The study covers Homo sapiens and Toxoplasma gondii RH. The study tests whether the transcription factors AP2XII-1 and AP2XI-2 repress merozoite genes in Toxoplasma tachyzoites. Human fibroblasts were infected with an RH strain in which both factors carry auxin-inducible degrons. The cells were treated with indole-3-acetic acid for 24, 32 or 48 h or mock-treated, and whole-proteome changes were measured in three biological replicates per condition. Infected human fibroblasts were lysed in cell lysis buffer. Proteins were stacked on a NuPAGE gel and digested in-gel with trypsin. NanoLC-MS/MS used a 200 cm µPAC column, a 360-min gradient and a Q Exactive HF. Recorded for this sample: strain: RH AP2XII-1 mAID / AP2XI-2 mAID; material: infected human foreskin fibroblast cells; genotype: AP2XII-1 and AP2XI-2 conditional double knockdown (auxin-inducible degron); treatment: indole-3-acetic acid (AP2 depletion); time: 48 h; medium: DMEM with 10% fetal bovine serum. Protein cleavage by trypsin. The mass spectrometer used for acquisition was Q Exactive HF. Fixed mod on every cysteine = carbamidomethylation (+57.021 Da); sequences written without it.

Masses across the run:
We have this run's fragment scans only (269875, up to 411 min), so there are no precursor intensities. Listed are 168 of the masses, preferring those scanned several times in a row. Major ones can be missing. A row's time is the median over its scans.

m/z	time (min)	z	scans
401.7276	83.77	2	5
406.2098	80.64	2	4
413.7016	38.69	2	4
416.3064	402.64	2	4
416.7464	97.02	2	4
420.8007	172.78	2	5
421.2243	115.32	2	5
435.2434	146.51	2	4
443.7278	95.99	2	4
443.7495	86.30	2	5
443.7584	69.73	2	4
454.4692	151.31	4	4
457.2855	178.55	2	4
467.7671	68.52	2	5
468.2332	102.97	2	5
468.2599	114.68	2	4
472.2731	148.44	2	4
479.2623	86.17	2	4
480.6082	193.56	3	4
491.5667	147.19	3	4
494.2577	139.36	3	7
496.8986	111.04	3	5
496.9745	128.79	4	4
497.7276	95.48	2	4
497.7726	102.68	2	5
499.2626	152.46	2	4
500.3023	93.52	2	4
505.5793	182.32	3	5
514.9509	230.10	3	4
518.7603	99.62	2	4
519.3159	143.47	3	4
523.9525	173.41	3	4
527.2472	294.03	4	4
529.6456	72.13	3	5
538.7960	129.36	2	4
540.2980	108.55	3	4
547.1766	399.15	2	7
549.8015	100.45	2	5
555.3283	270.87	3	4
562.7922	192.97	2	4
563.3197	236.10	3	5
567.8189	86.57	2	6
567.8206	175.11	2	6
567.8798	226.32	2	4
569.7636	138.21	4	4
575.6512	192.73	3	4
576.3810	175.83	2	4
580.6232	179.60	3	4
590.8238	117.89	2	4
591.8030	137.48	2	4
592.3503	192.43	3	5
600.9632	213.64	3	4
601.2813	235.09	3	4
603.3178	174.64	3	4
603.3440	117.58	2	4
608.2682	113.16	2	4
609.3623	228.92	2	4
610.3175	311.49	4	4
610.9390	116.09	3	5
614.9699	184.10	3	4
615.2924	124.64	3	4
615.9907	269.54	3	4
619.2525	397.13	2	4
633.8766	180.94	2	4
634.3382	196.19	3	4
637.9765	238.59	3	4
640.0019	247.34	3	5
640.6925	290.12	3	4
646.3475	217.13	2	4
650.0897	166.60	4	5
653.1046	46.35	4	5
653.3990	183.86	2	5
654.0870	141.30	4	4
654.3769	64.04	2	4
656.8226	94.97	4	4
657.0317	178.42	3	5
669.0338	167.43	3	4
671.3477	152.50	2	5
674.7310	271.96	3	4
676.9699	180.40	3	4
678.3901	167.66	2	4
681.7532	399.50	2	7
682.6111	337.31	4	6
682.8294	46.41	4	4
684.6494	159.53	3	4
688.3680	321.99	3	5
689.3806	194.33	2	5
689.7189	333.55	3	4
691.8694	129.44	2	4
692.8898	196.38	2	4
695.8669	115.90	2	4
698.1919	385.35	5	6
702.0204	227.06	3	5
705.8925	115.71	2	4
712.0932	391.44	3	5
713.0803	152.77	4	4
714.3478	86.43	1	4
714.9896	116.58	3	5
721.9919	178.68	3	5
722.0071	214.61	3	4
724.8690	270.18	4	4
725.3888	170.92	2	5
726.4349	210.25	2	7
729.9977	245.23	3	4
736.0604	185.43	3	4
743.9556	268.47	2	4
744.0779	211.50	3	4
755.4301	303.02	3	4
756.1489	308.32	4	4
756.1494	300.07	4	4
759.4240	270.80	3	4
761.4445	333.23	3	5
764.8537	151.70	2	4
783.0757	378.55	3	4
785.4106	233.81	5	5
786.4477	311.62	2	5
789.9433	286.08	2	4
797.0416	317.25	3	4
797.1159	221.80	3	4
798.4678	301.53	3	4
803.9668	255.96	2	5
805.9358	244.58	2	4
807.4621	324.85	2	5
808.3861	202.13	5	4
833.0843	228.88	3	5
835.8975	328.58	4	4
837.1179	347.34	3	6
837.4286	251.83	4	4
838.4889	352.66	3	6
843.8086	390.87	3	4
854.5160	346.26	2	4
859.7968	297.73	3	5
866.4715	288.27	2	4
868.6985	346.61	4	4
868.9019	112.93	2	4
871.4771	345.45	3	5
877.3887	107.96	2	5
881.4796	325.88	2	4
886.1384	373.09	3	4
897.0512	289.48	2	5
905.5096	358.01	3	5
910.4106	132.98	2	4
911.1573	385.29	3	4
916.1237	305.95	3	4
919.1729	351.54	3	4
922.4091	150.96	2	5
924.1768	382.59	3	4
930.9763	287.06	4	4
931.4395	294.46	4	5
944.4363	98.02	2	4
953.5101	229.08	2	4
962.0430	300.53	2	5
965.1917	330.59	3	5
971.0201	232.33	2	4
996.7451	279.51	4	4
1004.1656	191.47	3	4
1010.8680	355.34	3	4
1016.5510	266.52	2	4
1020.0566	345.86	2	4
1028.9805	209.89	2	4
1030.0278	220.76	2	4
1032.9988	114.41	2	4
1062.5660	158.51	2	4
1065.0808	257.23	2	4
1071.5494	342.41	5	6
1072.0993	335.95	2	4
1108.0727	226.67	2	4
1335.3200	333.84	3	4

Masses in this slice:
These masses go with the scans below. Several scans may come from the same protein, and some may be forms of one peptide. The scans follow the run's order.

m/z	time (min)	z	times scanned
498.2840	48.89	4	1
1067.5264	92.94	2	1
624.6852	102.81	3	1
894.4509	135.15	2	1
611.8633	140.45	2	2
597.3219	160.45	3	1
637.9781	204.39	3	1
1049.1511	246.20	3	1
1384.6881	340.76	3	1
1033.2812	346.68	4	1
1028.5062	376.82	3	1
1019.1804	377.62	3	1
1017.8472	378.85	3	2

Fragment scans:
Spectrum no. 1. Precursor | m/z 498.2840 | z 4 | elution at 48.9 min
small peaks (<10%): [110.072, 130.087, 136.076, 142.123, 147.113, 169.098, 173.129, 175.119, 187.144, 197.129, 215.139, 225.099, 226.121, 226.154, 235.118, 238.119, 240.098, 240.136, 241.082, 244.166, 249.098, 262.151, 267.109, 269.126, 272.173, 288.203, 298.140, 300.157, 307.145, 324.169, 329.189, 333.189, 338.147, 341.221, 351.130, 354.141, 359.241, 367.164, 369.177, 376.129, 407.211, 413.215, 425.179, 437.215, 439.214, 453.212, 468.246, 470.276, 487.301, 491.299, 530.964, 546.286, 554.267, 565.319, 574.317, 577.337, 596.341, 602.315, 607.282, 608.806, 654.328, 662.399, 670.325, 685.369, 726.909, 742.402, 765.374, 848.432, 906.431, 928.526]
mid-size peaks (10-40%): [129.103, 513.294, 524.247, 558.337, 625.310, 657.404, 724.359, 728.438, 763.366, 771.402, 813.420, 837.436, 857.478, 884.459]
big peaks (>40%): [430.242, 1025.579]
Peak identities: Imm-H (110.072), internal-PA (169.098), y1 (175.119), a2 (187.144), b2-18 (197.129), b2 (215.139), internal-SH (225.099), internal-KP (226.154), internal-HE-18 (249.098), y2 (262.151), internal-HE (267.109), internal-PAE (298.140), internal-EAV (300.157), internal-VSH (324.169), y3 (333.189), internal-HEA (338.147), internal-SHE (354.141), internal-PAEA (369.177), y4-17 (413.215), internal-SHEA (425.179), y4 (430.242), internal-HEAV (437.215), internal-VSHE (453.212), internal-PAEAV (468.246), y10^2 (513.294), y5 (558.337), y11^2 (577.337), internal-PAEAVK (596.341), y6 (657.404), y13^2 (662.399), y14^2 (726.909), y7 (728.438), b8 (837.436), y8 (857.478), y9 (928.526), y10 (1025.579)
Peptide call: LTVSHEAVKPAEAVKPASR
Est. probability: 99%
Alternative assignments: none
From: Transmembrane protein (TGVEG_243390, A0A125YMF9, Toxoplasma gondii)

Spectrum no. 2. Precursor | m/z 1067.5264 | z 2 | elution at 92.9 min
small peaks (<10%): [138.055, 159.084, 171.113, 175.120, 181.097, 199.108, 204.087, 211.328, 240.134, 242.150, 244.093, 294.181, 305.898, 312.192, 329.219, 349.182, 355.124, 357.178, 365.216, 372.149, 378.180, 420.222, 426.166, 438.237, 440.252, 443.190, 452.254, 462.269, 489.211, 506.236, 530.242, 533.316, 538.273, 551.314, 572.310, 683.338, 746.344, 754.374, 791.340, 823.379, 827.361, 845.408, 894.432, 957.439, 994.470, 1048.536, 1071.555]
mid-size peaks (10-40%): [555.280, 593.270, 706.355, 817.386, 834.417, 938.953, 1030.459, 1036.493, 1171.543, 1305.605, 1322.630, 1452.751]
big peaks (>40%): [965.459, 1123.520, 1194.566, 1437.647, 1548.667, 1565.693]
Peak identities: internal-PT-28 (171.113), internal-PT-18 (181.097), internal-PT (199.108), b3-18 (240.134), internal-IQ (242.150), internal-QD (244.093), internal-PTI-18 (294.181), internal-PTI (312.192), internal-IQD (357.178), internal-QDQ (372.149), y3 (378.180), b5-18 (438.237), internal-PTIQ (440.252), internal-QDQA (443.190), y4-17 (489.211), y4 (506.236), b6-18 (551.314), internal-PTIQD (555.280), y5 (593.270), internal-PTIQDQ (683.338), y6 (706.355), y7-17 (817.386), y7 (834.417), y17^2 (938.953), y8 (965.459), b10-17 (994.470), y9 (1036.493), y10 (1123.520), y11 (1194.566), y12-17 (1305.605), y12 (1322.630), y13 (1437.647), y14-17 (1548.667), y14 (1565.693)
Peptide call: ASVPTIQDQASAMQLSQCAK
Est. probability: 90%
Alternative assignments: none
From: Talin-1 (TLN1, Q9Y490, Homo sapiens)

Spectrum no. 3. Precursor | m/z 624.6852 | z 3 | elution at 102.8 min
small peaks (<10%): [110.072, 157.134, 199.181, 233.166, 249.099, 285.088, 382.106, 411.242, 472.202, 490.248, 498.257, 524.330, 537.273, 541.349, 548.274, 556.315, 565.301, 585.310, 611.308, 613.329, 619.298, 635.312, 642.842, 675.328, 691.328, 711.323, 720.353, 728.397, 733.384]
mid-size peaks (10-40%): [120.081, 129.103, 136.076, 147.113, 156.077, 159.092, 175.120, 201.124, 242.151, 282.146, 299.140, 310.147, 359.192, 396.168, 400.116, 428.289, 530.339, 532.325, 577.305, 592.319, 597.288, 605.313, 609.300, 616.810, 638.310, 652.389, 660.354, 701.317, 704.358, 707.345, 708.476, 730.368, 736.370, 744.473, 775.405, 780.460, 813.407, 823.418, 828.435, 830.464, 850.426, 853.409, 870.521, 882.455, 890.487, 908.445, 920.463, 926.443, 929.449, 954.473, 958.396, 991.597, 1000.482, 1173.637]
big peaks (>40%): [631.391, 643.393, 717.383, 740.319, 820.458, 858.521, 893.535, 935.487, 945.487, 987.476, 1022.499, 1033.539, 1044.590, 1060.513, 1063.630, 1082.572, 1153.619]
Peak identities: Imm-W (159.092), y1 (175.120), b3 (359.192), y4 (530.339), y5 (631.391), y10-17^2 (642.842), b12-17^2 (720.353), y6 (744.473), b7 (828.435), y7 (858.521), y8 (1044.590), y9 (1173.637)
Peptide call: TKEVIQEWNLTNIKR
Est. probability: 90%
Alternative assignments: none
From: Talin-1 (TLN1, Q9Y490, Homo sapiens)

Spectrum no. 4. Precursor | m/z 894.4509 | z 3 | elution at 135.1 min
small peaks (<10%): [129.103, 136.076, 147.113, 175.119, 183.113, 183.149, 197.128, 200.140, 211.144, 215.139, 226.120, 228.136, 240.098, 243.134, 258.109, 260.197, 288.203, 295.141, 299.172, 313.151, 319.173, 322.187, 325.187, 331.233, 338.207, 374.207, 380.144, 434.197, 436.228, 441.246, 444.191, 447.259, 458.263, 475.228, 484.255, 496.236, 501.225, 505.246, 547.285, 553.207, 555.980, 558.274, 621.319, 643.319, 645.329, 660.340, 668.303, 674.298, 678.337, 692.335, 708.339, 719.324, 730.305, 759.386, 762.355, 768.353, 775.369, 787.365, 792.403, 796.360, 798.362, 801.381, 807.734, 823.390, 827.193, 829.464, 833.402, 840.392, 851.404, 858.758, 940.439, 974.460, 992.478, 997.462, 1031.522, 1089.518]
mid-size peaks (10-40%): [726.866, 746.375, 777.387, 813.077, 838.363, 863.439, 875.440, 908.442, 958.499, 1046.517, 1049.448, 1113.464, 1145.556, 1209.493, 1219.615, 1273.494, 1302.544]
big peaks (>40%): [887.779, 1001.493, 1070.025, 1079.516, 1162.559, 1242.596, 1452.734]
Peak identities: none made
Peptide call: not identified

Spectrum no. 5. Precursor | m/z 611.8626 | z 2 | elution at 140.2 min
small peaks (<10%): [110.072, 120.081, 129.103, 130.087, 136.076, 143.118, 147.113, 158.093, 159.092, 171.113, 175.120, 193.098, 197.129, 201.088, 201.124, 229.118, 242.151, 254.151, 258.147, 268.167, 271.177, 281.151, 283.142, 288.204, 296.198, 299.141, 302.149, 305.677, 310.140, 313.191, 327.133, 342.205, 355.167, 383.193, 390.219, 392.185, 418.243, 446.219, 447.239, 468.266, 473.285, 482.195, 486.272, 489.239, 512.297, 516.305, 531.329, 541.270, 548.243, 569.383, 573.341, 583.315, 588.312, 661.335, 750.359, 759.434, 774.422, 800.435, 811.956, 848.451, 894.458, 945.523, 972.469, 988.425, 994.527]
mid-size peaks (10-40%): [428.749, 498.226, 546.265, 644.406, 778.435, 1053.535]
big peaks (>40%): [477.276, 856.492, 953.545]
Peak identities: a2 (143.118), y1-17 (158.093), b2 (171.113), y1 (175.120), internal-VP (197.129), internal-LS (201.124), internal-DL (229.118), internal-LSG (258.147), internal-AVP (268.167), internal-PPD (310.140), internal-DLL (342.205), y4 (418.243), y8^2 (428.749), y9-18^2 (468.266), y9^2 (477.276), y5 (531.329), y6 (644.406), y7 (759.434), y8 (856.492), y9 (953.545)
Peptide call: VAVPPDLLSGVR
Est. probability: 99%
Alternative assignments: none
From: Transmembrane protein (TGVEG_243390, A0A125YMF9, Toxoplasma gondii)

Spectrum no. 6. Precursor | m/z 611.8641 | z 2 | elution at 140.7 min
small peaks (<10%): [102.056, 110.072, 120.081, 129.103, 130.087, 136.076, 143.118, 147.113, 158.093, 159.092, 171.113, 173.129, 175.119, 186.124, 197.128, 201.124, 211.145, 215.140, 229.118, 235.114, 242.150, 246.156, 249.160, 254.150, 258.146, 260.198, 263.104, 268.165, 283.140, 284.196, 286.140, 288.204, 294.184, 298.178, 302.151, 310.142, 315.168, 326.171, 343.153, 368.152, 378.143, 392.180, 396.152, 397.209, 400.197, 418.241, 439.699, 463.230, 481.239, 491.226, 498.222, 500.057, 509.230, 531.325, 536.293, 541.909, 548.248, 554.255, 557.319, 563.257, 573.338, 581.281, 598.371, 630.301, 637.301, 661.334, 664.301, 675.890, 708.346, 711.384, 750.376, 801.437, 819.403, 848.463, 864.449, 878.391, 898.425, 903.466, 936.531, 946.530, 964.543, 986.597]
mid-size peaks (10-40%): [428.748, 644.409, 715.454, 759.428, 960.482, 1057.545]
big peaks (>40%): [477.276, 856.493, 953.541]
Same precursor as scan 5. Recurring here: that scan's y1, y4, y5, y6, y8, y8^2, y9 and y9^2.
Peak identities: a2 (143.118), y1-17 (158.093), b2 (171.113), internal-LS-28 (173.129), y1 (175.119), internal-VP (197.128), internal-LS (201.124), internal-DL (229.118), internal-LSG (258.146), internal-AVP (268.165), internal-PPD (310.142), internal-PDL (326.171), y4 (418.241), y8^2 (428.748), y9^2 (477.276), y5 (531.325), y6 (644.409), y8 (856.493), y9 (953.541)
Peptide call: VAVPPDLLSGVR
Est. probability: 99%
Alternative assignments: none
From: Transmembrane protein (TGVEG_243390, A0A125YMF9, Toxoplasma gondii)

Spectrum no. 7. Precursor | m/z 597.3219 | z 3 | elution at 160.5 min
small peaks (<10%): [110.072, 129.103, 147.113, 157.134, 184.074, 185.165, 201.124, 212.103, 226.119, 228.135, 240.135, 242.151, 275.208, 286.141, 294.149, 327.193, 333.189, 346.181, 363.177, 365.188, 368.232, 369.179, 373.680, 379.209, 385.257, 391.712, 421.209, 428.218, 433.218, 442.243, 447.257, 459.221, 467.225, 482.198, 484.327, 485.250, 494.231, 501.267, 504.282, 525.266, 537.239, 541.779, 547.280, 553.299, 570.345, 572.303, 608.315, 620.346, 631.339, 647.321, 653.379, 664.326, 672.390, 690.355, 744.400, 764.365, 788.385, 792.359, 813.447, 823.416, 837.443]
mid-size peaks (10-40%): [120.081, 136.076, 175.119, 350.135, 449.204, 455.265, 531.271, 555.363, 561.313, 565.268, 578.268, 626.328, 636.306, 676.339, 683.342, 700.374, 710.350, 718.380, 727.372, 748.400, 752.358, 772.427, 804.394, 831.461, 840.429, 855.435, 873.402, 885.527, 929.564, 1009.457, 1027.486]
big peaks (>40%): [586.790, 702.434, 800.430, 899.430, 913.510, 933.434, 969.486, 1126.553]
Peak identities: b2-17^2 (120.081), y1-18 (129.103), y1 (147.113), y2 (294.149), b7-18^2 (327.193), y3 (365.188), y7-18^2 (373.680), b8-18^2 (391.712), y4 (494.231), y5-64 (501.267), y5 (565.268), b6 (570.345), y6-64 (572.303), y6 (636.306), b7-18 (653.379), y7 (764.365), b8 (800.430), y8-64 (813.447), b9 (913.510)
Peptide call: RVAGSVTELIQAAEAM[+15.9949]K
Est. probability: 95%
Alternative assignments: none
From: Talin-1 (TLN1, Q9Y490, Homo sapiens)

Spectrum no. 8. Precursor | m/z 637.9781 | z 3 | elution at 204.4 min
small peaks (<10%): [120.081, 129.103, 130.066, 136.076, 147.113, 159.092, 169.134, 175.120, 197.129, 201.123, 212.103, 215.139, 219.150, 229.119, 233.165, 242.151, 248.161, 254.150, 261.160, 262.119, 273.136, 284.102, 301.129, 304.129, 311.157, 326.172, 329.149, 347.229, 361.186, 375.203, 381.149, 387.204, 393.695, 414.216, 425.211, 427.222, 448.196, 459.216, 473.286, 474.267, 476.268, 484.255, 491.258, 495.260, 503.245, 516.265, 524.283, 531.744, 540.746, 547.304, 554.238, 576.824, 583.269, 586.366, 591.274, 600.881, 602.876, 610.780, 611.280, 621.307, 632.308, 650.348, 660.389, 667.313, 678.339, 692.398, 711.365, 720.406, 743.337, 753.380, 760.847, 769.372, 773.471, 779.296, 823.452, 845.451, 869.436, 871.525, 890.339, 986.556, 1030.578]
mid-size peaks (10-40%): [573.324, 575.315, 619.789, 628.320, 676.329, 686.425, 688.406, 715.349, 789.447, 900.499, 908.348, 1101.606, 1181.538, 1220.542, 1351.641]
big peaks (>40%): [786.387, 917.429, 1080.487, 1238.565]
Peak identities: Imm-F (120.081), Imm-Y (136.076), Imm-W (159.092), y1 (175.120), a2 (233.165), b2 (261.160), internal-FN (262.119), internal-NW-28 (273.136), internal-NW (301.129), b3 (375.203), y7^2 (393.695), internal-NWL (414.216), internal-FNW (448.196), y8^2 (459.216), y4 (491.258), y9-18^2 (531.744), y9^2 (540.746), y10^2 (591.274), y11-18^2 (610.780), y5-17 (611.280), y11^2 (619.789), y5 (628.320), precursor-17^3 (632.308), y12-18^2 (667.313), y12^2 (676.329), y6 (715.349), y13-17^2 (760.847), y13^2 (769.372), y7 (786.387), y8 (917.429), y9 (1080.487), y10 (1181.538), y11-18 (1220.542), y11 (1238.565), y12 (1351.641)
Peptide call: IFNWLGTYMASHNTTR
Est. probability: 99%
Alternative assignments: none
From: Cytochrome c oxidase subunit 1 (coxI, M1FK69, Toxoplasma gondii)
Another precursor seems to contribute: FVEFYGPGVQTLTLADR [z=3] - y3 (361.186), y4 (474.267), y5 (575.315), b6 (743.337), y7 (789.447)

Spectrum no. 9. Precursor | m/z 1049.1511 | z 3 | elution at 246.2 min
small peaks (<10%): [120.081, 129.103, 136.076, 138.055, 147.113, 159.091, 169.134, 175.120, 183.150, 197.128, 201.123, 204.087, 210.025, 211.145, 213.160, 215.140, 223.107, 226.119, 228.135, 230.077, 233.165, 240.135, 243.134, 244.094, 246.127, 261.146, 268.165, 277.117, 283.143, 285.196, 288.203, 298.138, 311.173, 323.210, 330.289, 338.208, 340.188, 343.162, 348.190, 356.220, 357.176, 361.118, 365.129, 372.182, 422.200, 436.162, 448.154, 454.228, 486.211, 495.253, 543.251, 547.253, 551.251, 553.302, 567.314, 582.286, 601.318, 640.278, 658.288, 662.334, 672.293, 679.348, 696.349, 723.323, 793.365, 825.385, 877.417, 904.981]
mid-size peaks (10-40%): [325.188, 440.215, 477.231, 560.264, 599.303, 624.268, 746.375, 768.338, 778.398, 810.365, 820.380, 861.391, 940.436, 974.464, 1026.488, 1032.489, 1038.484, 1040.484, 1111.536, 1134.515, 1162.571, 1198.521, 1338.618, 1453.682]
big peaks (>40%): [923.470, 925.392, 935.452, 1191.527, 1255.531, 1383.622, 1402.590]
Peak identities: Imm-F (120.081), y1-18 (129.103), Imm-Y (136.076), y1 (147.113), a2 (215.140), b2 (243.134), internal-NPV (311.173), internal-PVQ (325.188), b3-18 (338.208), internal-IND (343.162), y3 (348.190), b3 (356.220), internal-LEN (357.176), internal-NDM (361.118), internal-FGC (365.129), internal-ENPV (440.215), internal-LENP (454.228), y4 (477.231), y5-64 (560.264), b5-17 (582.286), b5 (599.303), y5 (624.268), internal-PINDMS (658.288), b6 (696.349), y6 (723.323), b7-17 (778.398), y7 (810.365), y8-64 (861.391), b8 (923.470), y8 (925.392), y9 (1038.484), y10-64 (1134.515), y11-64 (1191.527), y10 (1198.521), y11 (1255.531), y12 (1402.590)
Peptide call: ELLENPVQPINDMSYFGCLDSVM[+15.9949]ENSK
Est. probability: 99%
Alternative assignments: none
From: Talin-1 (TLN1, Q9Y490, Homo sapiens)

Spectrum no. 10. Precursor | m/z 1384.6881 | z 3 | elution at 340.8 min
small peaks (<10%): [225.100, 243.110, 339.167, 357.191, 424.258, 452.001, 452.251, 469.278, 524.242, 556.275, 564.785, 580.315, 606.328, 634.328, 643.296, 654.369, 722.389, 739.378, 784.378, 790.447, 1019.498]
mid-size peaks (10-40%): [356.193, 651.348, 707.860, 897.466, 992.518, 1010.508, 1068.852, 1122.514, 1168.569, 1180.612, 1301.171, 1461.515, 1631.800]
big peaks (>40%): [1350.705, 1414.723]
Peak identities: b2-18 (225.100), b2 (243.110), b3-17 (339.167), b3 (356.193), b4-17 (452.251), b4 (469.278), b5-17 (580.315), y5 (606.328), b6-17 (651.348), y12^2 (707.860), b7-17 (722.389), y7 (790.447), b10-17 (992.518), y10 (1180.612), y12 (1414.723)
Peptide call: QNLLQAAGNVGQASGELLQQIGESDTDPHFQDALM[+15.9949]QLAK
Est. probability: 60%
Alternative assignments: other, 40%
From: Talin-1 (TLN1, Q9Y490, Homo sapiens), if the peptide is right

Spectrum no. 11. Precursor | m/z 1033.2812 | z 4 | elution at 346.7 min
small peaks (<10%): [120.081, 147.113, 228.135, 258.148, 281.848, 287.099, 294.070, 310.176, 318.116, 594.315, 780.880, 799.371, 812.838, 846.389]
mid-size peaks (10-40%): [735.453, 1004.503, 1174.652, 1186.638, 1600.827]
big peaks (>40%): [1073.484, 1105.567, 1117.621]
Peak identities: none made
Peptide call: unidentified

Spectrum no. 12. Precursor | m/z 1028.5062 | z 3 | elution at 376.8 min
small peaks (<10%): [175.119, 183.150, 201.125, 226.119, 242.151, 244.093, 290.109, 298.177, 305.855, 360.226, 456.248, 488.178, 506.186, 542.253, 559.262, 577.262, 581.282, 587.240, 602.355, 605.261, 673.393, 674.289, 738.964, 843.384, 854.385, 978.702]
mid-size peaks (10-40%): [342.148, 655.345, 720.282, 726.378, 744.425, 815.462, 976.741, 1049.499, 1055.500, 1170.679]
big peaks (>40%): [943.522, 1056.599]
Peak identities: y2-17 (201.125), internal-LGA (242.151), internal-EN (244.093), internal-PTV (298.177), y4 (360.226), b4-18 (488.178), b4 (506.186), a5 (577.262), b5-18 (587.240), y6 (602.355), b5 (605.261), y7 (673.393), b6 (720.282), y8 (744.425), y9 (815.462), y11 (943.522), y12 (1056.599)
Peptide call: GTEW[+31.9898]VDPEDPTVIAENELLGAAAAIEAAAK
Est. probability: 35%
Alternative assignments: other, 65%
From: Talin-1 (TLN1, Q9Y490, Homo sapiens), if the peptide is right

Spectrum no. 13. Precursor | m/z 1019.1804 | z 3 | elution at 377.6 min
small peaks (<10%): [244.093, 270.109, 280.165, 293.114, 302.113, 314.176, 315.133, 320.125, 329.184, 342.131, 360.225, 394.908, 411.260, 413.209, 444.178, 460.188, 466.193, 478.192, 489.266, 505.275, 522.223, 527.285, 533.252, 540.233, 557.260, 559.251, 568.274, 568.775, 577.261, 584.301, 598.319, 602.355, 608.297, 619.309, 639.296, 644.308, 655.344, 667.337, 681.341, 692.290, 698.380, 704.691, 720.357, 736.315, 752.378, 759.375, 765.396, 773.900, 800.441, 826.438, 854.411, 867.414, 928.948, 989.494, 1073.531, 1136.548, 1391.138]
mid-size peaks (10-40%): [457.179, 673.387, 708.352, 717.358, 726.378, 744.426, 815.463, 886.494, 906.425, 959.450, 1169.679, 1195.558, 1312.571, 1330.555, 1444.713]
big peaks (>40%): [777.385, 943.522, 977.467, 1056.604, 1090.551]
Peak identities: b3-18 (270.109), internal-DPE (342.131), y4 (360.225), internal-PTVI (411.260), b4-18 (460.188), b4 (478.192), y5 (489.266), internal-PEDPT (540.233), b5-18 (559.251), b5 (577.261), y6 (602.355), internal-PEDPTV (639.296), y7 (673.387), b6 (692.290), y15-17^2 (698.380), y8 (744.426), y9 (815.463), y10 (886.494), y11 (943.522), y12 (1056.604), y13 (1169.679), b12-18 (1312.571)
Peptide call: GTEW[+3.9949]VDPEDPTVIAENELLGAAAAIEAAAK
Est. probability: 40%
Alternative assignments: other, 60%
From: Talin-1 (TLN1, Q9Y490, Homo sapiens), if the peptide is right

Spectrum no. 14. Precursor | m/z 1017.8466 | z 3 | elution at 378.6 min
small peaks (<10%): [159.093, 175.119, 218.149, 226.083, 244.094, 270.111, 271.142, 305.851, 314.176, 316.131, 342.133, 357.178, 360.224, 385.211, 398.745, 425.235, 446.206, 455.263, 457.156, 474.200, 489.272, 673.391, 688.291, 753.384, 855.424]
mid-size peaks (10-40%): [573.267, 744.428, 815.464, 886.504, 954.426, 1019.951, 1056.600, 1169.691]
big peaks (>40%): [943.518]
Peak identities: Imm-W (159.093), y2 (218.149), internal-EN-18 (226.083), internal-EN (244.094), b3-18 (270.111), internal-GAAA (271.142), internal-EW (316.131), internal-DPE (342.133), internal-NEL (357.178), y4 (360.224), internal-AAIE (385.211), a4 (446.206), internal-DPED (457.156), b4 (474.200), y5 (489.272), b5 (573.267), y7 (673.391), b6 (688.291), y8 (744.428), y9 (815.464), y10 (886.504), y11 (943.518), y12 (1056.600), y13 (1169.691)
Peptide call: GTEWVDPEDPTVIAENELLGAAAAIEAAAK
Est. probability: 90%
Alternative assignments: none
From: Talin-1 (TLN1, Q9Y490, Homo sapiens)

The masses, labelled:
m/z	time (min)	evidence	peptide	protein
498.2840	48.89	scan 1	LTVSHEAVKPAEAVKPASR	Transmembrane protein (A0A125YMF9)
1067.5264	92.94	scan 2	ASVPTIQDQASAMQLSQCAK	TLN1
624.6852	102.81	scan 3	TKEVIQEWNLTNIKR	TLN1
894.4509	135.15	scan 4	no label	-
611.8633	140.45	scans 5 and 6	VAVPPDLLSGVR	Transmembrane protein (A0A125YMF9)
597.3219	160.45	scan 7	RVAGSVTELIQAAEAM[+15.9949]K	TLN1
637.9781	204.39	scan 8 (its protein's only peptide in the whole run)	IFNWLGTYMASHNTTR	coxI (rests on one peptide)
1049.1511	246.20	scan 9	ELLENPVQPINDMSYFGCLDSVM[+15.9949]ENSK	TLN1
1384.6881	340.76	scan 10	QNLLQAAGNVGQASGELLQQIGESDTDPHFQDALM[+15.9949]QLAK (uncertain)	TLN1, if the peptide is right
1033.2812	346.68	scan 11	no label	-
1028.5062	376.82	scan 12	GTEW[+31.9898]VDPEDPTVIAENELLGAAAAIEAAAK (only a guess)	TLN1, if the peptide is right
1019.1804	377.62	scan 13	GTEW[+3.9949]VDPEDPTVIAENELLGAAAAIEAAAK (only a guess)	TLN1, if the peptide is right
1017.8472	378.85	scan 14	GTEWVDPEDPTVIAENELLGAAAAIEAAAK	TLN1

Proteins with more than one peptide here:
- Scans 1, 5 and 6: 2 peptides of Transmembrane protein (TGVEG_243390, A0A125YMF9, Toxoplasma gondii). These scans cover residues 114-125 and 169-187 of its 337 residues.
- Scans 2, 3, 7, 9 and 14: 5 peptides of Talin-1 (TLN1, Q9Y490, Homo sapiens). These scans cover residues 344-358, 1006-1025, 1375-1401 and 2275-2321 of its 2541 residues. Scans 10, 12 and 13 may belong here too.